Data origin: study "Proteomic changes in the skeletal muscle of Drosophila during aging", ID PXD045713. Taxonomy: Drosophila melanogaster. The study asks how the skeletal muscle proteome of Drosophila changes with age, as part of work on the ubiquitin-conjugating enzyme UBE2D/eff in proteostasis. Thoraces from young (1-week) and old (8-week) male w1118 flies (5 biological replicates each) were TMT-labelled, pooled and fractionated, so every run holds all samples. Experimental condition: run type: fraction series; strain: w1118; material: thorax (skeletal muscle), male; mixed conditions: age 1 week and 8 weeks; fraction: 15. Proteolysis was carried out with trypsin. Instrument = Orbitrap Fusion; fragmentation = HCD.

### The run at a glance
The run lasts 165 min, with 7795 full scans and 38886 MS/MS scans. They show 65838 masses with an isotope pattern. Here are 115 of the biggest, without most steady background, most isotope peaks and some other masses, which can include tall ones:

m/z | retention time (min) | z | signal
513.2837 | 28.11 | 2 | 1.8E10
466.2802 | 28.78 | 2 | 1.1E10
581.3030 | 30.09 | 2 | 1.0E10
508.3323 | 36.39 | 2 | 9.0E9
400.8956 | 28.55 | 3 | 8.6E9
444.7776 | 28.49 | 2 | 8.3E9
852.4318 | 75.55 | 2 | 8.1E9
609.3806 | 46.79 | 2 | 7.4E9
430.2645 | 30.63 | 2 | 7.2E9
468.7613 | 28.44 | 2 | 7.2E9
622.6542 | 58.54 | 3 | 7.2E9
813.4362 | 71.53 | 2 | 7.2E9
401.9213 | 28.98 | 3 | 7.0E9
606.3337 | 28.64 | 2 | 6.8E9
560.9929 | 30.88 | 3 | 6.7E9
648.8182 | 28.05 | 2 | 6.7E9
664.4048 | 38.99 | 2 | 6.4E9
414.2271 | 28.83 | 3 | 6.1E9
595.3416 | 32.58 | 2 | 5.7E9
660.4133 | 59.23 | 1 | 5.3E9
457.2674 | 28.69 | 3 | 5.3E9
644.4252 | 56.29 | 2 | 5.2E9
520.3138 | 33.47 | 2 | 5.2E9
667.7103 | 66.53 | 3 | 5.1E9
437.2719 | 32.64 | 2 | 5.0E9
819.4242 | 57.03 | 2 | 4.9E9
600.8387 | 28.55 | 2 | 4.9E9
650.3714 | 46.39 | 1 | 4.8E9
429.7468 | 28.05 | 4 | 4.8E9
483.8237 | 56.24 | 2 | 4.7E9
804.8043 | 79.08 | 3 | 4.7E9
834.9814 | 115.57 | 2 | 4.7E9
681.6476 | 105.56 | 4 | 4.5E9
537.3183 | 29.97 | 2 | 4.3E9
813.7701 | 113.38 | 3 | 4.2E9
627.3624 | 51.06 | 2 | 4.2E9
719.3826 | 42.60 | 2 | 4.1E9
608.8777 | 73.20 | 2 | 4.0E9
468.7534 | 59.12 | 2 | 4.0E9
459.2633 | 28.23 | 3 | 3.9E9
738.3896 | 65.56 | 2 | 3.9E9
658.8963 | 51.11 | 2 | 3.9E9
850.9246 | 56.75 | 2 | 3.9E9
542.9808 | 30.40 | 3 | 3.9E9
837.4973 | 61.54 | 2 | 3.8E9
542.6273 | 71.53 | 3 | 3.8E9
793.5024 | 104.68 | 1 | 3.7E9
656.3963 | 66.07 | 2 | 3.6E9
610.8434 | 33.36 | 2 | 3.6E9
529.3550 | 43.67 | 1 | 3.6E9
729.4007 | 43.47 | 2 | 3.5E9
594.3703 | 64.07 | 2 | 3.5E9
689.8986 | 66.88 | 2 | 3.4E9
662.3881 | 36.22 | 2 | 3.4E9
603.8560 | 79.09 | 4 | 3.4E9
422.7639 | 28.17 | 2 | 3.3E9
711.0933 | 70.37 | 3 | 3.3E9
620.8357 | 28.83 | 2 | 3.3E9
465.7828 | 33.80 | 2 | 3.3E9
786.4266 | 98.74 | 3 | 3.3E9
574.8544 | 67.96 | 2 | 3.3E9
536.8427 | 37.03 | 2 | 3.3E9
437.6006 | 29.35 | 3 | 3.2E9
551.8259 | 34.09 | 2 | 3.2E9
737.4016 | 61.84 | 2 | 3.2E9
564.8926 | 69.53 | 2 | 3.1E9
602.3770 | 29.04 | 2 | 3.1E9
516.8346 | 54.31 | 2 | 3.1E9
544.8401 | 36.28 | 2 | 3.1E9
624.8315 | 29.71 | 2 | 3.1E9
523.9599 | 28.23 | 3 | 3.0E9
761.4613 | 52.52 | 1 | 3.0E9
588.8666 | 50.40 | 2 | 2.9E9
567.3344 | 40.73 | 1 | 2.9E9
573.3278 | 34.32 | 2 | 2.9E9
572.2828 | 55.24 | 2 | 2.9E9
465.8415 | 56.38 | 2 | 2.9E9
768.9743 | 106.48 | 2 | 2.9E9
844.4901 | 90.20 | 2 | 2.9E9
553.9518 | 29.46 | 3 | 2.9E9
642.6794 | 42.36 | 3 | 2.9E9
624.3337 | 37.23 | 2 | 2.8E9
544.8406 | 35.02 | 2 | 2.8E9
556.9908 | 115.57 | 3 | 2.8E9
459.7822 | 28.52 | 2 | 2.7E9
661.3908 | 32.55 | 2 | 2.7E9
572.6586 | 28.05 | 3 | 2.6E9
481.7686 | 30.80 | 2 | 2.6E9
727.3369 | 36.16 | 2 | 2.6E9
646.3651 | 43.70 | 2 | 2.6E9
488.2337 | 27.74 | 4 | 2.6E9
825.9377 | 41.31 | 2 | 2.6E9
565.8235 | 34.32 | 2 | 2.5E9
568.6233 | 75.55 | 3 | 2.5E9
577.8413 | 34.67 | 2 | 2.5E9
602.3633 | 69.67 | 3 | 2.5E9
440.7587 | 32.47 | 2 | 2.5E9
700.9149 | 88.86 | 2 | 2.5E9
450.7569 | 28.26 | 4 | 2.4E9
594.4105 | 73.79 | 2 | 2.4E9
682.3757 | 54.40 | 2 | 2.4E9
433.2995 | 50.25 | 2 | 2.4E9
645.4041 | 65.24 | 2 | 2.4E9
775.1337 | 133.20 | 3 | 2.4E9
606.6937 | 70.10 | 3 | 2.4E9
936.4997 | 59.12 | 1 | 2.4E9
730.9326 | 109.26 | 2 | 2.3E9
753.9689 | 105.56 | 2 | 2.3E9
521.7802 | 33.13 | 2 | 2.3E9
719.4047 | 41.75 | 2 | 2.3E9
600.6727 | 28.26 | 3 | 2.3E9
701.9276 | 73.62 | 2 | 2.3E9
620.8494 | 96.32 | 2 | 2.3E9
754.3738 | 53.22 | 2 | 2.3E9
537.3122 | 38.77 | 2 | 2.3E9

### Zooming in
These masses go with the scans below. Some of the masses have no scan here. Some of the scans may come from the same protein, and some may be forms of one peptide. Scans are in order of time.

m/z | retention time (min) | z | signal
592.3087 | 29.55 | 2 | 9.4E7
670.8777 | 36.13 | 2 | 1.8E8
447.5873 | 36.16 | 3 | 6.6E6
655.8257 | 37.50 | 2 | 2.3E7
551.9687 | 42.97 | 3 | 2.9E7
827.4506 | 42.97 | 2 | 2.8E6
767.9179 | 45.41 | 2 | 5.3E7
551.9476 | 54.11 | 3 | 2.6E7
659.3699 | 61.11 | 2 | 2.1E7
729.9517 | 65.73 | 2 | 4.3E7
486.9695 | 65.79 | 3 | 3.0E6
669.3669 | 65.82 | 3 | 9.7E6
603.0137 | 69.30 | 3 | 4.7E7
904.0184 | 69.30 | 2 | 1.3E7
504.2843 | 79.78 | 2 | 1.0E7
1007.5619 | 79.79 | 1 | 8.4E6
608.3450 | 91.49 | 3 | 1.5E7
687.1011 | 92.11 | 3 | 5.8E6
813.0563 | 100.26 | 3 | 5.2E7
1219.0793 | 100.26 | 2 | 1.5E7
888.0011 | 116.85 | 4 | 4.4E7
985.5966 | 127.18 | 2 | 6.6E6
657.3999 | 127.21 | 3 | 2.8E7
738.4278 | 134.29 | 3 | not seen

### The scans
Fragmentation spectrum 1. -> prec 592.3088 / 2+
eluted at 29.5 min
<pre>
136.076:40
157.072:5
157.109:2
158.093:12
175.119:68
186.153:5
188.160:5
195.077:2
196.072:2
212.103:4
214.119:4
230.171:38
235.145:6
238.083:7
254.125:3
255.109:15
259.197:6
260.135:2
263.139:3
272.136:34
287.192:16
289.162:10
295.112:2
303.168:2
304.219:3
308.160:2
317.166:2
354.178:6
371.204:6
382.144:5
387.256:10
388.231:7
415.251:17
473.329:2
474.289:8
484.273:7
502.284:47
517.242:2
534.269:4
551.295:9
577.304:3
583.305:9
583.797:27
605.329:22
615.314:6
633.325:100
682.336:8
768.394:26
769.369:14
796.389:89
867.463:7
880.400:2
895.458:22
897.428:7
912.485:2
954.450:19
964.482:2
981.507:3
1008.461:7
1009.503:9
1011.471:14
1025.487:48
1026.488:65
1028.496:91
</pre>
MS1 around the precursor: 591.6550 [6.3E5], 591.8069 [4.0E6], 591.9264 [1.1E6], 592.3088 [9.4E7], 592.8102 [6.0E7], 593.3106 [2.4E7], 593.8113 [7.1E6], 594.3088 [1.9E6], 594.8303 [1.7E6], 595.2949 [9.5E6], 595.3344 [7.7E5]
Interpreted peaks: immonium Y (136.076); y_1-18 (157.109); y_1-17 (158.093); y_1 (175.119); int VN (214.119); cleaved tag (230.171); int YV-28 (235.145); a_1 (259.197); int YV (263.139); y_2-17 (272.136); b_1 (287.192); y_2 (289.162); int MY (295.112); y_3-17 (371.204); int SMY (382.144); a_2 (387.256); y_3 (388.231); b_2 (415.251); a_3 (474.289); b_3-18 (484.273); b_3 (502.284); y_4-17 (534.269); y_4 (551.295); p-18^2 (583.305); p-17^2 (583.797); a_4 (605.329); b_4-18 (615.314); b_4 (633.325); y_5 (682.336); a_5 (768.394); y_6 (769.369); b_5 (796.389); a_6 (867.463); y_7-17 (880.400); b_6 (895.458); y_7 (897.428); a_7 (981.507); b_7 (1009.503)
Sequence: [TMT6plex]-GQSMYVNR
Confidence: very high
Source protein: Uncharacterized protein, isoform L (Dmel\CG1674, H9XVM9)

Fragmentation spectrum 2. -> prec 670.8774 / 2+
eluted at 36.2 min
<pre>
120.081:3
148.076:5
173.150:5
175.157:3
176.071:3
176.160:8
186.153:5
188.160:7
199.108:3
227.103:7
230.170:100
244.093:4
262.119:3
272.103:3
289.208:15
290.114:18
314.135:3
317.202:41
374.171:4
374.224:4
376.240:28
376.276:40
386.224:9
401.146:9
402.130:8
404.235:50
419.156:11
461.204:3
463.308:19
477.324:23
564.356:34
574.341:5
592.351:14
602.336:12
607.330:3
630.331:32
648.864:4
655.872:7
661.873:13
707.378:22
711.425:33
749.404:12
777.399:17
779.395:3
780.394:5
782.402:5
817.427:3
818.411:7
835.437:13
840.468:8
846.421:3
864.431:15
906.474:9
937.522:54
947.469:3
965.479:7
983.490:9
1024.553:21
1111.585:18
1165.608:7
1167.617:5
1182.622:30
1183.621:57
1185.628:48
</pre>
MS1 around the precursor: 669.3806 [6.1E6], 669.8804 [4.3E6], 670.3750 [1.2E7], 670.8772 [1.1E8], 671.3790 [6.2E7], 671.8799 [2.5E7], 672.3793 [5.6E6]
Interpreted peaks: immonium F (120.081); int PE-28 (199.108); int PE (227.103); cleaved tag (230.170); a_1 (289.208); int SPE (314.135); b_1 (317.202); int PEF (374.171); a_2 (376.240); y_1 (376.276); b_2-18 (386.224); b_2 (404.235); int SPEF (461.204); y_2 (477.324); y_3 (564.356); a_4 (602.336); b_4 (630.331); p-18^2 (661.873); y_4 (711.425); a_5 (749.404); b_5 (777.399); y_5 (840.468); b_6-18 (846.421); b_6 (864.431); y_6 (937.522); b_7-18 (947.469); b_7 (965.479); y_7 (1024.553)
Sequence: [TMT6plex]-SSPEFSTK[TMT6plex]
Confidence: very high
Source protein: Intermembrane lipid transfer protein Vps13 (Vps13, A1Z713)

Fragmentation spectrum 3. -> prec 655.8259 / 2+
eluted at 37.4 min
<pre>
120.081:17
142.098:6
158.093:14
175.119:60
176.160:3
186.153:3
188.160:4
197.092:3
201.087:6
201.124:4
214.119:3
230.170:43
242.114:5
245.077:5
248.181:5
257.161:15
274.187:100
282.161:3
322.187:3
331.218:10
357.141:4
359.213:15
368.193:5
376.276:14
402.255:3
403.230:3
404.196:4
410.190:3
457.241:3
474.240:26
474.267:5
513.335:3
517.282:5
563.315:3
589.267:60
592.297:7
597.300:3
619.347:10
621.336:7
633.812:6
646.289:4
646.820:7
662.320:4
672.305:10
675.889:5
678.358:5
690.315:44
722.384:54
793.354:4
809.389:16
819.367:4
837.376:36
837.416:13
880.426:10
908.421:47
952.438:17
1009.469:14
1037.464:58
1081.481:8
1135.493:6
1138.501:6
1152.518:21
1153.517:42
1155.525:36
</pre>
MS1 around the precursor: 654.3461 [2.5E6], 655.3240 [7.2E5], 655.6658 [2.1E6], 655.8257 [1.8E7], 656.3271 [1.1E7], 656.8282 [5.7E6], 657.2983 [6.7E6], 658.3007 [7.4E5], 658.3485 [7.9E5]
Interpreted peaks: immonium F (120.081); y_1-17 (158.093); y_1 (175.119); int AE (201.087); cleaved tag (230.170); y_2-17 (257.161); y_2 (274.187); a_1 (331.218); b_1 (359.213); y_3 (403.230); y_4-17 (457.241); b_2 (474.240); y_4 (474.267); b_3 (589.267); y_5 (621.336); p-18^2 (646.820); a_4 (662.320); b_4-18 (672.305); b_4 (690.315); y_6 (722.384); a_5 (809.389); b_5-18 (819.367); b_5 (837.376); y_7 (837.416); a_6 (880.426); b_6 (908.421); y_8 (952.438); a_7 (1009.469); b_7 (1037.464)
Sequence: [TMT6plex]-EDDTFAEVR
Confidence: very high
Source protein: Intermembrane lipid transfer protein Vps13 (Vps13, A1Z713)

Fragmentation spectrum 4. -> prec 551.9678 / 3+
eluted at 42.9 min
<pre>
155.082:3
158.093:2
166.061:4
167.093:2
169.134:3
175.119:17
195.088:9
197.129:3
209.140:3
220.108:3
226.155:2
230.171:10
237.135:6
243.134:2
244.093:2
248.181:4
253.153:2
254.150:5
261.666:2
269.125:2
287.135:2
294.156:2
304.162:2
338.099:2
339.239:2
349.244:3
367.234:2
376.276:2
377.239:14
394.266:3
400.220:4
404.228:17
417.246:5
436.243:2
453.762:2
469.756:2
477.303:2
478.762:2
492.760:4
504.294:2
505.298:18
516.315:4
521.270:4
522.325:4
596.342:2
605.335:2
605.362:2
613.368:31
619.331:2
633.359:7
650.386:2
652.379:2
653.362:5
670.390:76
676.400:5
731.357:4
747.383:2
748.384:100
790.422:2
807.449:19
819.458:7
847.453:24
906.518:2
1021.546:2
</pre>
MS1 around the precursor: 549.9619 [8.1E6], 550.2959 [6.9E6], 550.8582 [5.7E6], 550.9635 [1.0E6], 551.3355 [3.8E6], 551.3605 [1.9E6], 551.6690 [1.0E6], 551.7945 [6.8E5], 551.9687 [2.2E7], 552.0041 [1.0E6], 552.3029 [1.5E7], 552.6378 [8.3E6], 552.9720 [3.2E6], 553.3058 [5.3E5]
Interpreted peaks: int GP (155.082); y_1-17 (158.093); int HG-28 (167.093); int PV-28 (169.134); y_1 (175.119); int HG (195.088); int PV (197.129); int VH-28 (209.140); cleaved tag (230.171); int VH (237.135); int LE (243.134); int QD (244.093); int GPV (254.150); y_2-17 (287.135); int VHG (294.156); y_2 (304.162); a_1 (349.244); int GPVL (367.234); b_1 (377.239); y_3-17 (400.220); y_7^2 (404.228); y_3 (417.246); y_8^2 (453.762); a_2 (477.303); b_6^2 (492.760); b_2 (505.298); y_4 (516.315); b_7^2 (521.270); y_5-17 (596.342); a_3 (605.362); y_5 (613.368); b_9^2 (619.331); b_3 (633.359); y_6-18 (652.379); y_6-17 (653.362); y_6 (670.390); b_4-17 (731.357); b_4 (748.384); y_7-17 (790.422); y_7 (807.449); a_5 (819.458); b_5 (847.453); y_8 (906.518); y_9 (1021.546)
Sequence: [TMT6plex]-FQQDVHGPVLER
Confidence: very high
Source protein: Protein pendolino (peo, Q7K4V4)

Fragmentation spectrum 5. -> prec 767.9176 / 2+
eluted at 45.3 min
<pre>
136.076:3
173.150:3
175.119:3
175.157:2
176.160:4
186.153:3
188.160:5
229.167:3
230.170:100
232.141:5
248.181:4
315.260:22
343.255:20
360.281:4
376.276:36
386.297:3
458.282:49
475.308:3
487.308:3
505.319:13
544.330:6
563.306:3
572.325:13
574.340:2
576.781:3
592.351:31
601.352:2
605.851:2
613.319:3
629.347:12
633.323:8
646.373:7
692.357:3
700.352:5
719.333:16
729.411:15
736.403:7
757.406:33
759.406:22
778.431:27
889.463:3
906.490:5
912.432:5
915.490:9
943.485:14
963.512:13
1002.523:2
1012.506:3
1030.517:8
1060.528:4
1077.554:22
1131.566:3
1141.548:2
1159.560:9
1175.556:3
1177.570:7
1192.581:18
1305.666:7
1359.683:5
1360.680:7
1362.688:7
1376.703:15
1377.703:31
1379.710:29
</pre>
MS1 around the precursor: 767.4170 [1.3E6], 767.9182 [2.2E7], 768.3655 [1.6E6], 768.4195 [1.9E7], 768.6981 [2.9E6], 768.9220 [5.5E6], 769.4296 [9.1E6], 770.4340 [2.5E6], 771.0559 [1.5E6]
Interpreted peaks: cleaved tag (230.170); a_1 (315.260); b_1 (343.255); y_1 (376.276); b_2 (458.282); y_2-18 (487.308); y_2 (505.319); a_3 (544.330); b_3 (572.325); y_3-18 (574.340); y_3 (592.351); a_4 (601.352); b_4 (629.347); a_5 (729.411); b_5 (757.406); p-17^2 (759.406); y_4 (778.431); y_5-17 (889.463); y_5 (906.490); a_6 (915.490); b_6 (943.485); y_6 (963.512); a_7 (1002.523); b_7-18 (1012.506); b_7 (1030.517); y_7-17 (1060.528); y_7 (1077.554); a_8 (1131.566); b_8-18 (1141.548); b_8 (1159.560); y_8-17 (1175.556); y_8 (1192.581)
Sequence: [TMT6plex]-IDNGQWSEK[TMT6plex]
Confidence: very high
Source protein: Intermembrane lipid transfer protein Vps13 (Vps13, A1Z713)

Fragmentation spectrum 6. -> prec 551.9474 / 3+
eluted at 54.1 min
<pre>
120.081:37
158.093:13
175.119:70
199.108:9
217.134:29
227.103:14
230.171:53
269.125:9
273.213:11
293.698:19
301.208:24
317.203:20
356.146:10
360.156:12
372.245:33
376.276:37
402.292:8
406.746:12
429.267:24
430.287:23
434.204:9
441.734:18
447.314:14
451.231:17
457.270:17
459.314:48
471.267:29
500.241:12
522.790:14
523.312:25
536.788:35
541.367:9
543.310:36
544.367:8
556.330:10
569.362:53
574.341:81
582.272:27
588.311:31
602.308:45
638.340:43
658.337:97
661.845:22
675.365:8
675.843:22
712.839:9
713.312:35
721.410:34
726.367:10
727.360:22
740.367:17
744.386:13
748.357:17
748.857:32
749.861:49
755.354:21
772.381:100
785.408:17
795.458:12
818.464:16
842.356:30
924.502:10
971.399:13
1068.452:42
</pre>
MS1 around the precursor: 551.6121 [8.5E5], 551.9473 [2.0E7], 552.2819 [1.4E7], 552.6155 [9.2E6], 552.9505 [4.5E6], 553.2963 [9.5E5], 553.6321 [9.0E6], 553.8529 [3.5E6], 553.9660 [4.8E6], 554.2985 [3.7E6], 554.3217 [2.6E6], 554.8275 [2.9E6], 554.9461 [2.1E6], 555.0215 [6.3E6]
Interpreted peaks: immonium F (120.081); y_1-17 (158.093); y_1 (175.119); cleaved tag (230.171); b_3^2 (293.698); b_1 (317.203); int PEE (356.146); a_2 (402.292); b_5^2 (406.746); b_2 (430.287); y_3-17 (434.204); y_3 (451.231); b_6^2 (471.267); b_7^2 (536.788); b_3-17 (569.362); y_4 (582.272); b_8^2 (602.308); b_9^2 (675.843); y_5 (713.312); b_10^2 (740.367); b_5-17 (795.458); y_6 (842.356); b_6-17 (924.502); y_7 (971.399); y_8 (1068.452)
Sequence: [TMT6plex]-SIRPEEMMFER
Confidence: very high
Source protein: RH40246p (Dmel\CG5612, Q8SXF2)
Probable co-eluting peptide: [TMT6plex]-AAGNDNPFDM[Oxidation]K[TMT6plex] [z=3] - b_2 (372.245); y_1 (376.276); b_3 (429.267); y_2 (523.312); b_4 (543.310); y_3 (638.340); b_5 (658.337); b_6 (772.381); y_4 (785.408)

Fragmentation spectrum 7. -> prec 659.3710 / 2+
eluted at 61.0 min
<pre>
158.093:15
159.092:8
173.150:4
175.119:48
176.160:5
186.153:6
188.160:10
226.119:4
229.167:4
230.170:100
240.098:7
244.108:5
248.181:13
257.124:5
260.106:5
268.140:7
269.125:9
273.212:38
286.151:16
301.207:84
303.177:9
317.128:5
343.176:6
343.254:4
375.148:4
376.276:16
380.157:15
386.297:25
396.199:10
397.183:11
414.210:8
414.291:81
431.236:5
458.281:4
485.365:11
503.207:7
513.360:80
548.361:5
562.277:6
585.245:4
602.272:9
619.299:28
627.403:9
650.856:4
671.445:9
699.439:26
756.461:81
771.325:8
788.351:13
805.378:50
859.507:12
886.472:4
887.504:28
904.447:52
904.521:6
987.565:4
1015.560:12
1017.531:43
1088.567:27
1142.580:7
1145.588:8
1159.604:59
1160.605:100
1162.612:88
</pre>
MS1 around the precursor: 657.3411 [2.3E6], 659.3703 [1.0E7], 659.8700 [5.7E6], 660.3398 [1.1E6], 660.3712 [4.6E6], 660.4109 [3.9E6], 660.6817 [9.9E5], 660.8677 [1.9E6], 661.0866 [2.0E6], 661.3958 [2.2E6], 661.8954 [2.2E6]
Interpreted peaks: y_1-17 (158.093); immonium W (159.092); y_1 (175.119); cleaved tag (230.170); int WG (244.108); int QQ (257.124); int MQ (260.106); a_1 (273.212); y_2-17 (286.151); b_1 (301.207); y_2 (303.177); int GMQ (317.128); int VWG (343.176); int WGM (375.148); a_2 (386.297); y_3-17 (414.210); b_2 (414.291); y_3 (431.236); a_3 (485.365); int WGMQ (503.207); b_3 (513.360); y_4 (562.277); y_5-17 (602.272); y_5 (619.299); p-17^2 (650.856); a_4 (671.445); b_4 (699.439); b_5 (756.461); y_6-17 (788.351); y_6 (805.378); a_6 (859.507); b_6 (887.504); y_7 (904.447); a_7 (987.565); b_7 (1015.560); y_8 (1017.531)
Sequence: [TMT6plex]-AIVWGMQQR
Confidence: very high
Source protein: ATP-citrate synthase (Q6AWP8)

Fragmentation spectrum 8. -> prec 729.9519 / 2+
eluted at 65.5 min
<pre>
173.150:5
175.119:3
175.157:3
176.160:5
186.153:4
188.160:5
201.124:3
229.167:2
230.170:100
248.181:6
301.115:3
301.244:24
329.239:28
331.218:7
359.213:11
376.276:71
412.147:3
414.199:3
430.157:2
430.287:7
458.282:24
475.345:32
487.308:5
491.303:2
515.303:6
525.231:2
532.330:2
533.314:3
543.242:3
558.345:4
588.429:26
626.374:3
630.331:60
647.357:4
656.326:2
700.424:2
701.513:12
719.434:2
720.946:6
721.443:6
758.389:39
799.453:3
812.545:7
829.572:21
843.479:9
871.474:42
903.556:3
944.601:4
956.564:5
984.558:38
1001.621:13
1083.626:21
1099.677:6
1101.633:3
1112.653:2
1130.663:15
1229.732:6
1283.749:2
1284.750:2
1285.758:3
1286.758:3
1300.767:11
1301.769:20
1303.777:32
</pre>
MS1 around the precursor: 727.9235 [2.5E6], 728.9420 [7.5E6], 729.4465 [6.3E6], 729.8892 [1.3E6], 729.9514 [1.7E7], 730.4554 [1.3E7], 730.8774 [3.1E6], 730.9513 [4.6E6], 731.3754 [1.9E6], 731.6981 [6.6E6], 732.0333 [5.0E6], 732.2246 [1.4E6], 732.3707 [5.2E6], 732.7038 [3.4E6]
Interpreted peaks: cleaved tag (230.170); int GDQ (301.115); a_1 (301.244); b_1 (329.239); y_1 (376.276); int GDQL (414.199); int EGDQ (430.157); a_2 (430.287); b_2 (458.282); y_2 (475.345); a_3 (487.308); b_3 (515.303); y_3 (588.429); b_4 (630.331); y_4 (701.513); p-18^2 (720.946); p-17^2 (721.443); b_5 (758.389); y_5-17 (812.545); y_5 (829.572); a_6 (843.479); b_6 (871.474); y_6 (944.601); a_7 (956.564); b_7 (984.558); y_7 (1001.621); b_8 (1083.626); y_8-18 (1112.653); y_8 (1130.663)
Sequence: [TMT6plex]-VEGDQLLVK[TMT6plex]
Confidence: very high
Source protein: RH40246p (Dmel\CG5612, Q8SXF2)

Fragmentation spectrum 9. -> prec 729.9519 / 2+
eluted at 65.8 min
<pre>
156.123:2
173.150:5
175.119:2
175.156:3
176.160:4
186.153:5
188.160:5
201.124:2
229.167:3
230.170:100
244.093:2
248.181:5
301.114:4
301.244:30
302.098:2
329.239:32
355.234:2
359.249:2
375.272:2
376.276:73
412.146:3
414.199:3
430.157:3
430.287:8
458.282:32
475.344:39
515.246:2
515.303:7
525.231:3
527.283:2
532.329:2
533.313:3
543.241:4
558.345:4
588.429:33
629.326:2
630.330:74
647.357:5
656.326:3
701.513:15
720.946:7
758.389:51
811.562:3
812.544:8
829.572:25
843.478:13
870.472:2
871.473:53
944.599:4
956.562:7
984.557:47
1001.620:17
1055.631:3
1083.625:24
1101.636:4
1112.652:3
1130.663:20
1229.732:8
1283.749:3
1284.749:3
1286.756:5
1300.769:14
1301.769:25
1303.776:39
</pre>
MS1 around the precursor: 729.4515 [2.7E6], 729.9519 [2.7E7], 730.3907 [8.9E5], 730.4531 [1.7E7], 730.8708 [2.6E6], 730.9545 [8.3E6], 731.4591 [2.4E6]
The same precursor as scan 8 and at about the same time. Shared peaks include that scan's y_1, y_2, y_3, y_4, y_5, y_6, y_7 and y_8.
Interpreted peaks: cleaved tag (230.170); int DQ (244.093); int GDQ (301.114); a_1 (301.244); int EGD (302.098); b_1 (329.239); int QLL (355.234); y_1-17 (359.249); y_1 (376.276); int GDQL (414.199); int EGDQ (430.157); a_2 (430.287); b_2 (458.282); y_2 (475.344); b_3 (515.303); y_3 (588.429); b_4 (630.330); y_4 (701.513); p-18^2 (720.946); b_5 (758.389); y_5-17 (812.544); y_5 (829.572); a_6 (843.478); b_6 (871.473); y_6 (944.599); a_7 (956.562); b_7 (984.557); y_7 (1001.620); a_8 (1055.631); b_8 (1083.625); y_8-18 (1112.652); y_8 (1130.663)
Sequence: [TMT6plex]-VEGDQLLVK[TMT6plex]
Confidence: very high
Source protein: RH40246p (Dmel\CG5612, Q8SXF2)

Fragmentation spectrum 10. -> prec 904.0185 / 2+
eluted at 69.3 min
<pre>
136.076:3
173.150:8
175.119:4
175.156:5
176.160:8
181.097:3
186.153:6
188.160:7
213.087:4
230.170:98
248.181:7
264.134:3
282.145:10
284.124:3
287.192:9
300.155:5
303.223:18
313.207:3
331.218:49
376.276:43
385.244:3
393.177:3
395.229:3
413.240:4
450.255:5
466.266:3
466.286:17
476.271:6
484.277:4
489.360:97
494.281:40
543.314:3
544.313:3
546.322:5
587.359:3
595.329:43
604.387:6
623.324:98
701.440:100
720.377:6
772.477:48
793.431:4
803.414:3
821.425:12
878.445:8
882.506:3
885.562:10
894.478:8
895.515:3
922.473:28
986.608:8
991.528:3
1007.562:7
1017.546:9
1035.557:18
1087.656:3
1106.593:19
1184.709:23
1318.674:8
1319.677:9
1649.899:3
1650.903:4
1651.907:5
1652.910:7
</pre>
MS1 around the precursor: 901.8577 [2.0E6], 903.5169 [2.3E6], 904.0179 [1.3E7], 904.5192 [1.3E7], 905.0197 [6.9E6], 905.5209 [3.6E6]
Interpreted peaks: immonium Y (136.076); int PD (213.087); cleaved tag (230.170); int PTT-18 (282.145); int APD (284.124); int PTT (300.155); a_1 (303.223); b_1 (331.218); y_1 (376.276); int PTTI (413.240); a_2 (466.286); b_2-18 (476.271); int PTTIA (484.277); y_2 (489.360); b_2 (494.281); y_3-17 (587.359); a_3 (595.329); y_3 (604.387); b_3 (623.324); y_4 (701.440); b_4 (720.377); y_5 (772.477); a_5 (793.431); b_5-18 (803.414); b_5 (821.425); y_6 (885.562); a_6 (894.478); b_6 (922.473); y_7 (986.608); a_7 (1007.562); b_7-18 (1017.546); b_7 (1035.557); y_8 (1087.656); b_8 (1106.593); y_9 (1184.709); b_10 (1318.674); b_10+i (1319.677)
Sequence: [TMT6plex]-TYEPTTIAPDLK[TMT6plex]
Confidence: very high
Source protein: Uncharacterized protein, isoform L (Dmel\CG1674, H9XVM9)

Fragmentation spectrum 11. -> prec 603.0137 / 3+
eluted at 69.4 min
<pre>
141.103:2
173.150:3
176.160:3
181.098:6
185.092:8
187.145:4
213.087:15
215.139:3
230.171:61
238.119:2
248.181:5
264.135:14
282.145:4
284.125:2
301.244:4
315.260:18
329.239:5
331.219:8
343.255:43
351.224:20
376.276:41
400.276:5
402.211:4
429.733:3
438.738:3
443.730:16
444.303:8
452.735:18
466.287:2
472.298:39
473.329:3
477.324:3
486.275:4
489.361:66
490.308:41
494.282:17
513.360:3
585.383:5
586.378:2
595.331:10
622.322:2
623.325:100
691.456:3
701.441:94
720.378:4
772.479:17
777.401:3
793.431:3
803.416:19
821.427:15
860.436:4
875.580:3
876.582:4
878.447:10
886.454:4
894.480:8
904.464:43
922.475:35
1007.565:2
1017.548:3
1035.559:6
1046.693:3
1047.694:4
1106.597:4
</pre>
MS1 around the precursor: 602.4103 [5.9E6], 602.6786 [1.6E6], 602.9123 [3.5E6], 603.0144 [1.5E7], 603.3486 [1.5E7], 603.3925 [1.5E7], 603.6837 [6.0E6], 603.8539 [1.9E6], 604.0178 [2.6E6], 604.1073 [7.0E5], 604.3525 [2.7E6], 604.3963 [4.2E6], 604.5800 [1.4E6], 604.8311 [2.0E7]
Same neutral mass as scan 10, in a different charge state and at about the same time. Recurring here: that scan's b_5, b_6, b_7, b_8, y_1, y_2, y_4 and y_5.
Interpreted peaks: int PD-28 (185.092); int TI-28 (187.145); int PD (213.087); int TI (215.139); cleaved tag (230.171); int APD (284.125); b_1 (331.219); y_4^2 (351.224); y_1 (376.276); a_2 (466.287); y_2 (489.361); b_2 (494.282); y_3-18 (586.378); a_3 (595.331); b_3 (623.325); y_4 (701.441); b_4 (720.378); y_5 (772.479); a_5 (793.431); b_5-18 (803.416); b_5 (821.427); a_6 (894.480); b_6-18 (904.464); b_6 (922.475); a_7 (1007.565); b_7-18 (1017.548); b_7 (1035.559); b_8 (1106.597)
Sequence: [TMT6plex]-TYEPTTIAPDLK[TMT6plex]
Confidence: very high
Source protein: Uncharacterized protein, isoform L (Dmel\CG1674, H9XVM9)

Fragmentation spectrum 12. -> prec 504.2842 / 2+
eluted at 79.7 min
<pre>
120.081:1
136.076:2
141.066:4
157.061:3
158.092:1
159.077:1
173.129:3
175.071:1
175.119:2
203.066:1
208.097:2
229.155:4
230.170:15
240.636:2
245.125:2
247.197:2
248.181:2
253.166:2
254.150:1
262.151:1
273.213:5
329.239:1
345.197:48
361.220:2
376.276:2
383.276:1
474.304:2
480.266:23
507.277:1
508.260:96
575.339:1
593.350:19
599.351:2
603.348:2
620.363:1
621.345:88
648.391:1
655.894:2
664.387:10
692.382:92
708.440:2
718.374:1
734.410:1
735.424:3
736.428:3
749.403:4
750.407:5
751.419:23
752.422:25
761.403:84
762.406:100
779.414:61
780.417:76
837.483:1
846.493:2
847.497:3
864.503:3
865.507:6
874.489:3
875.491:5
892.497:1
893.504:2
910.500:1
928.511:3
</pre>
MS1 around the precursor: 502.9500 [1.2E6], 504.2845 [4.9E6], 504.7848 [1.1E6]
Interpreted peaks: immonium Y (136.076); int AS-18 (141.066); int AS (159.077); y_2 (229.155); cleaved tag (230.170); b_1 (345.197); a_2 (480.266); b_2 (508.260); a_3 (593.350); b_3 (621.345); a_4 (664.387); b_4 (692.382); a_5 (751.419); b_5-18 (761.403); b_5 (779.414); a_6 (864.503); b_6-18 (874.489); b_6 (892.497)
Sequence: [TMT6plex]-DYLASIP
Confidence: high
Source protein: Proteasome subunit alpha type-2 (Prosalpha2, P40301)

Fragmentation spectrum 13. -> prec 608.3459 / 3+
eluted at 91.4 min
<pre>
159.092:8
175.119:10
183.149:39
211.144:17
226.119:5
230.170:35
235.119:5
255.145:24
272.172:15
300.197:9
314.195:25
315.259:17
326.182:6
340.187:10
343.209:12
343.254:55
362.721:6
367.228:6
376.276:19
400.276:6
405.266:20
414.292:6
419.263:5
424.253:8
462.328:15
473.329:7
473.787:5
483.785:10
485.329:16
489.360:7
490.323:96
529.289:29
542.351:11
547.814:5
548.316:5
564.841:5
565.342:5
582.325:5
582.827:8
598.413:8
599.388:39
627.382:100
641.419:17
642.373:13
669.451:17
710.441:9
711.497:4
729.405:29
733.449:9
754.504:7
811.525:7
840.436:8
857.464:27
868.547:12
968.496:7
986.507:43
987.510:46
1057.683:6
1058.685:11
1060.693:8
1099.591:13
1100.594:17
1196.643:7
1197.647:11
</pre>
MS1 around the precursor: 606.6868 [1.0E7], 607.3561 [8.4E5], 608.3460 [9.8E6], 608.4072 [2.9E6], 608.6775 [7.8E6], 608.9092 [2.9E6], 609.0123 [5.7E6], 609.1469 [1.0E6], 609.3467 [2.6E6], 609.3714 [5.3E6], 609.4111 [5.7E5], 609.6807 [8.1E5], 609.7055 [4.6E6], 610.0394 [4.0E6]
Interpreted peaks: immonium W (159.092); y_1 (175.119); int PL-28 (183.149); int PL (211.144); cleaved tag (230.170); int HP (235.119); y_2-17 (255.145); y_2 (272.172); b_3^2 (314.195); a_1 (315.259); y_3-17 (326.182); int PLE (340.187); y_3 (343.209); b_1 (343.254); b_4^2 (362.721); b_5^2 (419.263); a_2 (462.328); b_6^2 (483.785); b_2 (490.323); y_4 (529.289); b_7^2 (547.814); b_7^2+i (548.316); b_8-18^2 (582.325); a_3 (599.388); b_3 (627.382); y_5 (642.373); y_6 (729.405); y_7-17 (840.436); y_7 (857.464); y_8-18 (968.496); y_8 (986.507); y_8+i (987.510); y_9 (1099.591); y_9+i (1100.594); y_10 (1196.643)
Sequence: [TMT6plex]-LFHPLEQSIWAPR
Confidence: very high
Source protein: Oxysterol-binding protein (Orp8, A0A0B4JCZ0)

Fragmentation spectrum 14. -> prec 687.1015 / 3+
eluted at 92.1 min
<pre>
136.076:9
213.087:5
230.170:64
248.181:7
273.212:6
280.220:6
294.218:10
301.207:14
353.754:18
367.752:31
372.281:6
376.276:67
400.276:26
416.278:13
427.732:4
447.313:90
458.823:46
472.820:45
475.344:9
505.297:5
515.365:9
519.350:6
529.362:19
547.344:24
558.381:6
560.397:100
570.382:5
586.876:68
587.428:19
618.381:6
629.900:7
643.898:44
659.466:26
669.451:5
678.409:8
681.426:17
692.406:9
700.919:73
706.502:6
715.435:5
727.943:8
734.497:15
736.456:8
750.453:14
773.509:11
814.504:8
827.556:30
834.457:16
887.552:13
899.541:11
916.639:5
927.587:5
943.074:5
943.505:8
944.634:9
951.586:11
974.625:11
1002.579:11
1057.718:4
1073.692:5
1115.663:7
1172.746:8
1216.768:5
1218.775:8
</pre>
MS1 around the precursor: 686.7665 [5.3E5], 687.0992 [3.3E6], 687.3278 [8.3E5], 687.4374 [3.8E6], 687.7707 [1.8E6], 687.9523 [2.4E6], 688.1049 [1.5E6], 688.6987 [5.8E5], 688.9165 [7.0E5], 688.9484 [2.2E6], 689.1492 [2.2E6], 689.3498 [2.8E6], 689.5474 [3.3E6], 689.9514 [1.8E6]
Interpreted peaks: cleaved tag (230.170); y_1 (376.276); b_3^2 (416.278); y_2 (447.313); b_4^2 (472.820); b_6^2 (586.876); p-17^3 (681.426); y_6 (887.552); a_4 (916.639); b_4 (944.634); y_8 (1115.663); b_6 (1172.746)
Sequence: [TMT6plex]-MK[TMT6plex]ILEVQLQAAK[TMT6plex]
Confidence: low
Source protein: Regulatory protein zeste (apt-RB, D3DMD0), if the peptide is right

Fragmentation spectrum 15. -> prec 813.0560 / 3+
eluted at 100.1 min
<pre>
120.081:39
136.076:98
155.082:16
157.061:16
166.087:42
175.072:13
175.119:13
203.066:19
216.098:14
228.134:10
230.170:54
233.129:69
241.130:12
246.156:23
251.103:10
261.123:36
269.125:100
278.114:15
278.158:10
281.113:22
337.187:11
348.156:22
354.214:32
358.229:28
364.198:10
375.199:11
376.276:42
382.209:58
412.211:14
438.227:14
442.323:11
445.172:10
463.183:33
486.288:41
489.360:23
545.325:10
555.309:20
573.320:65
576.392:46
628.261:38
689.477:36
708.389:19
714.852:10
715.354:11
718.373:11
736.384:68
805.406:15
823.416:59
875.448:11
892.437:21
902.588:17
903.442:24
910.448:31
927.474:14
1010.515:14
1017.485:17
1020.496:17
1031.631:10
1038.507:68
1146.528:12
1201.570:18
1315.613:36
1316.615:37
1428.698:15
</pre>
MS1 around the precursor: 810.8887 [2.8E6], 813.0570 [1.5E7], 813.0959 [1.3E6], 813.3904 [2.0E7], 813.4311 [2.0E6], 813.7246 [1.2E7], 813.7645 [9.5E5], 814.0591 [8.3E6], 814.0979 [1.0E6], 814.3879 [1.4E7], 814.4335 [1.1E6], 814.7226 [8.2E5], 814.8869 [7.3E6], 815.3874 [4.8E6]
Interpreted peaks: immonium F (120.081); immonium Y (136.076); int PG (155.082); int SS-18 (157.061); y_1 (166.087); int SS (175.072); int SD (203.066); int QS (216.098); int NL (228.134); cleaved tag (230.170); int PY-28 (233.129); int SY (251.103); int PY (261.123); int PGN (269.125); int YN (278.114); y_2 (281.113); int PYS (348.156); b_1 (358.229); int NLPG (382.209); int PYSD (463.183); b_2 (486.288); a_3 (545.325); b_3-18 (555.309); b_3 (573.320); y_5 (628.261); a_4 (708.389); b_4-18 (718.373); b_4 (736.384); b_5-18 (805.406); b_5 (823.416); b_6-18 (892.437); b_6 (910.448); a_7 (1010.515); b_7-18 (1020.496); b_7 (1038.507); b_8 (1201.570); b_9 (1315.613); b_9+i (1316.615); b_10 (1428.698)
Sequence: [TMT6plex]-QQSYSSQYNLPGNLPYSDF
Confidence: very high
Source protein: Uncharacterized protein, isoform L (Dmel\CG1674, H9XVM9)

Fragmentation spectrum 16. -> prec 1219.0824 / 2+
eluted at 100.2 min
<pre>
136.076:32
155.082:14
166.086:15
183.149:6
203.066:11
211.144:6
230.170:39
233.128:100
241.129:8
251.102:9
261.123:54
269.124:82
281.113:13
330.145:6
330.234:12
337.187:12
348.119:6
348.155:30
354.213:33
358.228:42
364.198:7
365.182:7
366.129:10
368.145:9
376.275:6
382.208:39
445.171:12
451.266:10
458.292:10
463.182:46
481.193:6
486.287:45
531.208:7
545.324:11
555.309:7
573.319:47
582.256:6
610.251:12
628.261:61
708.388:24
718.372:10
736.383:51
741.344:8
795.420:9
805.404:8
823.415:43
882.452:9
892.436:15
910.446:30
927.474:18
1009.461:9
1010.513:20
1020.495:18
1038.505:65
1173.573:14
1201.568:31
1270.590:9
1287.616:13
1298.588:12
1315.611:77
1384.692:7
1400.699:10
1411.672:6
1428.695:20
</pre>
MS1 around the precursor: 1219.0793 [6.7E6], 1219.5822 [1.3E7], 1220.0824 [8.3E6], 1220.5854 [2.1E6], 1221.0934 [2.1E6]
Same neutral mass as scan 15, at another charge and at about the same time. Recurring here: that scan's b_6, b_7, b_8, b_9, b_10, y_1, y_2 and y_5.
Interpreted peaks: immonium Y (136.076); int PG (155.082); y_1 (166.086); int LP-28 (183.149); int SD (203.066); int LP (211.144); cleaved tag (230.170); int PY-28 (233.128); int SY (251.102); int PY (261.123); int PGN (269.124); y_2 (281.113); int PYS-18 (330.145); a_1 (330.234); int YSD-18 (348.119); int PYS (348.155); b_1 (358.228); int YSD (366.129); y_3 (368.145); int NLPG (382.208); a_2 (458.292); int PYSD (463.182); b_2 (486.287); y_4 (531.208); a_3 (545.324); b_3-18 (555.309); b_3 (573.319); y_5-18 (610.251); y_5 (628.261); a_4 (708.388); b_4-18 (718.372); b_4 (736.383); y_6 (741.344); a_5 (795.420); b_5-18 (805.404); b_5 (823.415); a_6 (882.452); b_6-18 (892.436); b_6 (910.446); y_9 (1009.461); a_7 (1010.513); b_7-18 (1020.495); b_7 (1038.505); a_8 (1173.573); b_8 (1201.568); a_9 (1287.616); b_9-17 (1298.588); b_9 (1315.611); a_10 (1400.699); b_10-17 (1411.672); b_10 (1428.695)
Sequence: [TMT6plex]-QQSYSSQYNLPGNLPYSDF
Confidence: very high
Source protein: Uncharacterized protein, isoform L (Dmel\CG1674, H9XVM9)

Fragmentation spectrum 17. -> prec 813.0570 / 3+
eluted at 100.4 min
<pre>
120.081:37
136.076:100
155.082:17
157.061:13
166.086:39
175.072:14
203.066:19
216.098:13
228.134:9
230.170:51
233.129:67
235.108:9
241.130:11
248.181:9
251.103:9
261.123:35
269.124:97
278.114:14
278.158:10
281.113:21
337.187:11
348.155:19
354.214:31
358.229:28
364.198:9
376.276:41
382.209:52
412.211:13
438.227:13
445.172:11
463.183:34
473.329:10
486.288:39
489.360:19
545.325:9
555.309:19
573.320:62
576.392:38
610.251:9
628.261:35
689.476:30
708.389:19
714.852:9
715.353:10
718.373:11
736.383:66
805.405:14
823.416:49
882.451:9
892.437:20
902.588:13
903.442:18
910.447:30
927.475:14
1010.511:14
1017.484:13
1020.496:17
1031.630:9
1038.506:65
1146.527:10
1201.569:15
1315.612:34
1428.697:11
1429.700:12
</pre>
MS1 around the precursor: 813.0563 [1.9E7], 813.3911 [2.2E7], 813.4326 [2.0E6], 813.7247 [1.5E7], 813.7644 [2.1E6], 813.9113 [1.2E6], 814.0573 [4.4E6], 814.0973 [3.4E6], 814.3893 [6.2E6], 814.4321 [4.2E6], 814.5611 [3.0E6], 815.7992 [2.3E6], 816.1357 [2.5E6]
The same neutral mass as scan 16, in a different charge state and at about the same time. Shared peaks include scan 16's b_6, b_7, b_8, b_9, b_10, y_1, y_2 and y_5.
Interpreted peaks: immonium F (120.081); immonium Y (136.076); int PG (155.082); int SS-18 (157.061); y_1 (166.086); int SS (175.072); int SD (203.066); int QS (216.098); int NL (228.134); cleaved tag (230.170); int PY-28 (233.129); int SY (251.103); int PY (261.123); int PGN (269.124); int YN (278.114); y_2 (281.113); int PYS (348.155); b_1 (358.229); int NLPG (382.209); int PYSD (463.183); b_2 (486.288); a_3 (545.325); b_3-18 (555.309); b_3 (573.320); y_5-18 (610.251); y_5 (628.261); a_4 (708.389); b_4-18 (718.373); b_4 (736.383); b_5-18 (805.405); b_5 (823.416); a_6 (882.451); b_6-18 (892.437); b_6 (910.447); a_7 (1010.511); b_7-18 (1020.496); b_7 (1038.506); b_8 (1201.569); b_9 (1315.612); b_10 (1428.697); b_10+i (1429.700)
Sequence: [TMT6plex]-QQSYSSQYNLPGNLPYSDF
Confidence: very high
Source protein: Uncharacterized protein, isoform L (Dmel\CG1674, H9XVM9)

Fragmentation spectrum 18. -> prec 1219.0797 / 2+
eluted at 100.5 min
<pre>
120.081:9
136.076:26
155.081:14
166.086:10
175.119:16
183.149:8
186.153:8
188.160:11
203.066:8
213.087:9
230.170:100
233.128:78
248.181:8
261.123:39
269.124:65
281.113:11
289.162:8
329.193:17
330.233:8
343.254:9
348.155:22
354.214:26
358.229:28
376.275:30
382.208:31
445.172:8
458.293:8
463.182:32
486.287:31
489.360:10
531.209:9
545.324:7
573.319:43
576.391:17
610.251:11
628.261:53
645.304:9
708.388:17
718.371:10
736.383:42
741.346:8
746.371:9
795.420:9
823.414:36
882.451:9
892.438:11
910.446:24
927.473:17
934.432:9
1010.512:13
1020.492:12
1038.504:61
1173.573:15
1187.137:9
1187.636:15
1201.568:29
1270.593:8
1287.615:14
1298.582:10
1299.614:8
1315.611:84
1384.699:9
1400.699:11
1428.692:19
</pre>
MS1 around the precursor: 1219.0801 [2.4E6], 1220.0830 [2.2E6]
The same neutral mass as scan 15, in a different charge state and at about the same time. Recurring here: that scan's b_6, b_7, b_8, b_9, b_10, y_1, y_2 and y_5.
Interpreted peaks: immonium F (120.081); immonium Y (136.076); int PG (155.081); y_1 (166.086); int SD (203.066); cleaved tag (230.170); int PY-28 (233.128); int PY (261.123); int PGN (269.124); y_2 (281.113); a_1 (330.233); int PYS (348.155); b_1 (358.229); int NLPG (382.208); a_2 (458.293); int PYSD (463.182); b_2 (486.287); y_4 (531.209); a_3 (545.324); b_3 (573.319); y_5-18 (610.251); y_5 (628.261); a_4 (708.388); b_4-18 (718.371); b_4 (736.383); y_6 (741.346); a_5 (795.420); b_5 (823.414); a_6 (882.451); b_6-18 (892.438); b_6 (910.446); a_7 (1010.512); b_7-18 (1020.492); b_7 (1038.504); a_8 (1173.573); b_8 (1201.568); a_9 (1287.615); b_9-17 (1298.582); b_9 (1315.611); a_10 (1400.699); b_10 (1428.692)
Sequence: [TMT6plex]-QQSYSSQYNLPGNLPYSDF
Confidence: very high
Source protein: Uncharacterized protein, isoform L (Dmel\CG1674, H9XVM9)

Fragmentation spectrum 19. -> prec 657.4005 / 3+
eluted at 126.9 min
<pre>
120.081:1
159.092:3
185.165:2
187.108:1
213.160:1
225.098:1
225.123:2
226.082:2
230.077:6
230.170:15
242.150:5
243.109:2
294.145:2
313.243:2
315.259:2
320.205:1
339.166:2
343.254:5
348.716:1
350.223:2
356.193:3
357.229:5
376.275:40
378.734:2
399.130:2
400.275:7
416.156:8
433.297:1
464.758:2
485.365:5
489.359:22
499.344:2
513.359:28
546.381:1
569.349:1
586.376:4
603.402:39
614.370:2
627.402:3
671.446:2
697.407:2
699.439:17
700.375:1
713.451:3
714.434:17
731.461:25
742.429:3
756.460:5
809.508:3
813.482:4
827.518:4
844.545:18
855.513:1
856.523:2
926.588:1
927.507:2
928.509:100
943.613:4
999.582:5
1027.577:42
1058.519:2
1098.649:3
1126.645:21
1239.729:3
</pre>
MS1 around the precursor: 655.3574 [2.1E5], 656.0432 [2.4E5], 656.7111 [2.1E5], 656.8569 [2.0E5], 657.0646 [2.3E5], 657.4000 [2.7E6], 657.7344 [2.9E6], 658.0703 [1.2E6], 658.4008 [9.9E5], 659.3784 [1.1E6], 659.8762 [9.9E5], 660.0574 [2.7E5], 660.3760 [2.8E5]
Interpreted peaks: immonium W (159.092); int VL-28 (185.165); int VL (213.160); int GGD (230.077); cleaved tag (230.170); int LQ (242.150); int QN (243.109); a_1 (315.259); b_1 (343.254); int LQN (356.193); y_1 (376.275); b_2 (400.275); int WGGD (416.156); a_3 (485.365); y_2 (489.359); b_3 (513.359); y_3-17 (586.376); y_3 (603.402); a_4 (671.446); b_4 (699.439); y_4-18 (713.451); y_4-17 (714.434); y_4 (731.461); b_5 (756.460); b_6 (813.482); y_5-17 (827.518); y_5 (844.545); y_6-17 (926.588); b_7 (928.509); y_6 (943.613); a_8 (999.582); b_8 (1027.577); a_9 (1098.649); b_9 (1126.645); b_10 (1239.729)
Sequence: [TMT6plex]-IGIWGGDVVLQNLK[TMT6plex]
Confidence: very high
Source protein: Intermembrane lipid transfer protein Vps13 (Vps13, A1Z713)

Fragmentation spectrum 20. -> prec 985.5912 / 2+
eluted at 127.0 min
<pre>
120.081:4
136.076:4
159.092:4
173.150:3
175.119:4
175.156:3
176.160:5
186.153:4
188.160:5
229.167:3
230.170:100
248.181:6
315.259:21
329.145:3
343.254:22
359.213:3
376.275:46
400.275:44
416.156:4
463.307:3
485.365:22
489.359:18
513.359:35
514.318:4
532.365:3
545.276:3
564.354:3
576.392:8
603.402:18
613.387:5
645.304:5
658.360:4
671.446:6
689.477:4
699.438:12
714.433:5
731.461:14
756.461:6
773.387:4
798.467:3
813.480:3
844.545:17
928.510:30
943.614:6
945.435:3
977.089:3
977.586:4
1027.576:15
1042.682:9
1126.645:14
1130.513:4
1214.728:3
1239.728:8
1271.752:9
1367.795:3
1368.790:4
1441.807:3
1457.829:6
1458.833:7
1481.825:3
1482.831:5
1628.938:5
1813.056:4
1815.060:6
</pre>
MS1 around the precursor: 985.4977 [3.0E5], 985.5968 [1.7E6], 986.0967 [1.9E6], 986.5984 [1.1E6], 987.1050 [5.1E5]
The same neutral mass as scan 19, at another charge and at about the same time. Recurring here: scan 19's b_9, b_10, y_1, y_2, y_3, y_4, y_5 and y_6.
Interpreted peaks: immonium W (159.092); cleaved tag (230.170); a_1 (315.259); int GGDV (329.145); b_1 (343.254); y_1 (376.275); b_2 (400.275); int WGGD (416.156); a_3 (485.365); y_2 (489.359); b_3 (513.359); y_3 (603.402); a_4 (671.446); b_4 (699.438); y_4-17 (714.433); y_4 (731.461); b_5 (756.461); b_6 (813.480); y_5 (844.545); b_7 (928.510); y_6 (943.614); p-17^2 (977.089); p-17^2+i (977.586); b_8 (1027.576); y_7 (1042.682); b_9 (1126.645); y_9 (1214.728); b_10 (1239.728); y_10 (1271.752); b_11 (1367.795); b_11+i (1368.790); y_11 (1457.829); y_11+i (1458.833); b_12 (1481.825); b_12+i (1482.831)
Sequence: [TMT6plex]-IGIWGGDVVLQNLK[TMT6plex]
Confidence: high
Source protein: Intermembrane lipid transfer protein Vps13 (Vps13, A1Z713)

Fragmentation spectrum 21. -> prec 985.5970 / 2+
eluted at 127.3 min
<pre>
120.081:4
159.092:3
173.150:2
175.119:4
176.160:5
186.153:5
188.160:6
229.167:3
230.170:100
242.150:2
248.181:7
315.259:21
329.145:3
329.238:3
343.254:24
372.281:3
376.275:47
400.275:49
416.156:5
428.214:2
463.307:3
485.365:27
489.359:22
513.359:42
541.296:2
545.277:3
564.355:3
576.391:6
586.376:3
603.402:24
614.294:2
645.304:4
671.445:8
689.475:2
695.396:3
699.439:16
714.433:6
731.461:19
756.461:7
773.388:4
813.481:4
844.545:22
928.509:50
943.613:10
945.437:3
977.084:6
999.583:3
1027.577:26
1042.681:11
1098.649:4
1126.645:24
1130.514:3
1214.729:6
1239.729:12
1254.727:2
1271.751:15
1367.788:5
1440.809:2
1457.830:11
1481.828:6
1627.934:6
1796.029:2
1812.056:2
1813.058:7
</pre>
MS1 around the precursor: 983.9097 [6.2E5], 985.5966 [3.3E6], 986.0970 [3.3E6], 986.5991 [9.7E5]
The same neutral mass as scan 19, at another charge and at about the same time. Shared peaks include that scan's b_9, b_10, y_1, y_2, y_3, y_4, y_5 and y_6.
Interpreted peaks: immonium W (159.092); cleaved tag (230.170); int LQ (242.150); a_1 (315.259); int GGDV (329.145); b_1 (343.254); a_2 (372.281); y_1 (376.275); b_2 (400.275); int WGGD (416.156); a_3 (485.365); y_2 (489.359); b_3 (513.359); y_3-17 (586.376); y_3 (603.402); a_4 (671.445); b_4 (699.439); y_4-17 (714.433); y_4 (731.461); b_5 (756.461); b_6 (813.481); y_5 (844.545); b_7 (928.509); y_6 (943.613); p-17^2 (977.084); a_8 (999.583); b_8 (1027.577); y_7 (1042.681); a_9 (1098.649); b_9 (1126.645); y_9 (1214.729); b_10 (1239.729); y_10-17 (1254.727); y_10 (1271.751); b_11 (1367.788); y_11-17 (1440.809); y_11 (1457.830); b_12 (1481.828); y_13 (1627.934)
Sequence: [TMT6plex]-IGIWGGDVVLQNLK[TMT6plex]
Confidence: very high
Source protein: Intermembrane lipid transfer protein Vps13 (Vps13, A1Z713)

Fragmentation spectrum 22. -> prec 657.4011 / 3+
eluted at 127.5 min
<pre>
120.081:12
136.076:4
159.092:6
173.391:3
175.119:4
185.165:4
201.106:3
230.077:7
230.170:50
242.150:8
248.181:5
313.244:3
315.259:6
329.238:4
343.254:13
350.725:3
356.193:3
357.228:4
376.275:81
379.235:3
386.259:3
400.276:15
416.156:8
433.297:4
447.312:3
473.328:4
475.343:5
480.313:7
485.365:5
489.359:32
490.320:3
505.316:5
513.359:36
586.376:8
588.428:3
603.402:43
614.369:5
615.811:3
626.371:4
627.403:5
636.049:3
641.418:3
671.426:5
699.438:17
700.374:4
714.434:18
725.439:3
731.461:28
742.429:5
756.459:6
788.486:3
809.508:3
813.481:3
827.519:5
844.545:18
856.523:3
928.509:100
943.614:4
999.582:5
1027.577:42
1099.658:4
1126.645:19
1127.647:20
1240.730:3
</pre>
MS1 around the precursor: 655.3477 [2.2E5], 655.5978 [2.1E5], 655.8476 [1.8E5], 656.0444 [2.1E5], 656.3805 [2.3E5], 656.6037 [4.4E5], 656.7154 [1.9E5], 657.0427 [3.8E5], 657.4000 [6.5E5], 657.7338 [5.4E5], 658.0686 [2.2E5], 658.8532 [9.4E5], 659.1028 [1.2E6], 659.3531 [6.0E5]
The same precursor as scan 19. The peaks in common include that scan's b_8, b_9, y_1, y_2, y_3, y_4, y_5 and y_6.
Interpreted peaks: immonium W (159.092); int GGD (230.077); cleaved tag (230.170); int LQ (242.150); a_1 (315.259); b_1 (343.254); int LQN (356.193); y_1 (376.275); b_2 (400.276); int WGGD (416.156); a_3 (485.365); y_2 (489.359); b_3 (513.359); y_3-17 (586.376); y_3 (603.402); b_4 (699.438); y_4-17 (714.434); y_4 (731.461); b_5 (756.459); b_6 (813.481); y_5-17 (827.519); y_5 (844.545); b_7 (928.509); y_6 (943.614); a_8 (999.582); b_8 (1027.577); b_9 (1126.645); b_9+i (1127.647)
Sequence: [TMT6plex]-IGIWGGDVVLQNLK[TMT6plex]
Confidence: very high
Source protein: Intermembrane lipid transfer protein Vps13 (Vps13, A1Z713)

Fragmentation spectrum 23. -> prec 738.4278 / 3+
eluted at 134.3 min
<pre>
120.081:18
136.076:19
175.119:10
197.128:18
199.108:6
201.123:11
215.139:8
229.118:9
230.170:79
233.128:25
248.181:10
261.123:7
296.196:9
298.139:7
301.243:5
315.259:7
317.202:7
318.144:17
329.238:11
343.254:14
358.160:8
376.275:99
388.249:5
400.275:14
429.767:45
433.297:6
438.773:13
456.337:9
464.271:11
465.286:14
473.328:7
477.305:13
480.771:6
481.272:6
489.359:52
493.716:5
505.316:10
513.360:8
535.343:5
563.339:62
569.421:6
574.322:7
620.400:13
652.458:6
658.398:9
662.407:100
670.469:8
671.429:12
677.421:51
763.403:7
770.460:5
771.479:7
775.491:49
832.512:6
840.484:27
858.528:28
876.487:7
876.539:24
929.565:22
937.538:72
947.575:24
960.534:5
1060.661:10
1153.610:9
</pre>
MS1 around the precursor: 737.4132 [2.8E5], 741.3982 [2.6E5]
Interpreted peaks: immonium F (120.081); immonium Y (136.076); int IT-18 (197.128); int IS (201.123); int IT (215.139); cleaved tag (230.170); int PY-28 (233.128); int PY (261.123); b_1 (317.202); int PYG (318.144); y_1 (376.275); b_2 (464.271); y_2 (489.359); a_3 (535.343); b_3 (563.339); y_3 (620.400); b_4 (662.407); y_4 (677.421); b_5 (775.491); y_5 (840.484); b_6-18 (858.528); b_6 (876.539); b_7-18 (929.565); y_6 (937.538); b_7 (947.575); b_8 (1060.661); y_8 (1153.610)
Sequence: [TMT6plex]-SFVVITAISEPYGMLK[TMT6plex]
Confidence: very high
Source protein: Grik, isoform C (Grik, A0A0B4KHJ0)

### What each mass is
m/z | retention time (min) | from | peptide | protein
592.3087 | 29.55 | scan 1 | [TMT6plex]-GQSMYVNR | Uncharacterized protein, isoform L (H9XVM9)
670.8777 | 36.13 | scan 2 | [TMT6plex]-SSPEFSTK[TMT6plex] | Vps13
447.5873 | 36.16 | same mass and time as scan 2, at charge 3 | [TMT6plex]-SSPEFSTK[TMT6plex] | Vps13
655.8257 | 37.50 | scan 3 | [TMT6plex]-EDDTFAEVR | Vps13
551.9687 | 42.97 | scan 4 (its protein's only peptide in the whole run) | [TMT6plex]-FQQDVHGPVLER | peo (rests on one peptide)
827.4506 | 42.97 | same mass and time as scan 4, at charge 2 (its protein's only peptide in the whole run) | [TMT6plex]-FQQDVHGPVLER | peo (rests on one peptide)
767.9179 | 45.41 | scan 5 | [TMT6plex]-IDNGQWSEK[TMT6plex] | Vps13
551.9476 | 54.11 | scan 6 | [TMT6plex]-SIRPEEMMFER | RH40246p (Q8SXF2)
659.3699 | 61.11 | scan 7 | [TMT6plex]-AIVWGMQQR | ATP-citrate synthase (Q6AWP8)
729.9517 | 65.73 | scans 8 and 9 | [TMT6plex]-VEGDQLLVK[TMT6plex] | RH40246p (Q8SXF2)
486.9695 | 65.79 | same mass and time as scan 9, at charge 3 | [TMT6plex]-VEGDQLLVK[TMT6plex] | RH40246p (Q8SXF2)
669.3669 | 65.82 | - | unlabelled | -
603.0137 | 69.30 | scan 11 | [TMT6plex]-TYEPTTIAPDLK[TMT6plex] | Uncharacterized protein, isoform L (H9XVM9)
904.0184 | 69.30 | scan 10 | [TMT6plex]-TYEPTTIAPDLK[TMT6plex] | Uncharacterized protein, isoform L (H9XVM9)
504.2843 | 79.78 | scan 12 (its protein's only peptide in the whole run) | [TMT6plex]-DYLASIP | Prosalpha2 (rests on one peptide)
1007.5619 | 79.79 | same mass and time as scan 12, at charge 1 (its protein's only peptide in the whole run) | [TMT6plex]-DYLASIP | Prosalpha2 (rests on one peptide)
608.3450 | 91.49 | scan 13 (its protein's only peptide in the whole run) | [TMT6plex]-LFHPLEQSIWAPR | Orp8 (rests on one peptide)
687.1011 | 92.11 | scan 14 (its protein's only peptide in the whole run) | [TMT6plex]-MK[TMT6plex]ILEVQLQAAK[TMT6plex] (uncertain) | apt-RB, if the peptide is right (rests on one peptide)
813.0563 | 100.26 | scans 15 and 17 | [TMT6plex]-QQSYSSQYNLPGNLPYSDF | Uncharacterized protein, isoform L (H9XVM9)
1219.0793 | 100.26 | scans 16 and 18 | [TMT6plex]-QQSYSSQYNLPGNLPYSDF | Uncharacterized protein, isoform L (H9XVM9)
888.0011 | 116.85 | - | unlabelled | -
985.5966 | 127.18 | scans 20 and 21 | [TMT6plex]-IGIWGGDVVLQNLK[TMT6plex] | Vps13
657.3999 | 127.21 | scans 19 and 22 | [TMT6plex]-IGIWGGDVVLQNLK[TMT6plex] | Vps13
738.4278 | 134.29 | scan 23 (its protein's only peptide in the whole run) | [TMT6plex]-SFVVITAISEPYGMLK[TMT6plex] | Grik (rests on one peptide)

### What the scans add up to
- Scans 1, 10, 11, 15, 16, 17 and 18: 3 peptides of Uncharacterized protein, isoform L (Dmel\CG1674, H9XVM9). These scans cover residues 37-48, 301-308 and 887-905 of its 905 residues.
- Scans 2, 3, 5, 19, 20, 21 and 22: 4 peptides of Intermembrane lipid transfer protein Vps13 (Vps13, A1Z713). These scans cover residues 29-42, 994-1001, 1543-1551 and 2408-2416 of its 3321 residues.
- Scans 6, 8 and 9: 2 peptides of RH40246p (Dmel\CG5612, Q8SXF2). These scans cover residues 39-47 and 381-391 of its 428 residues.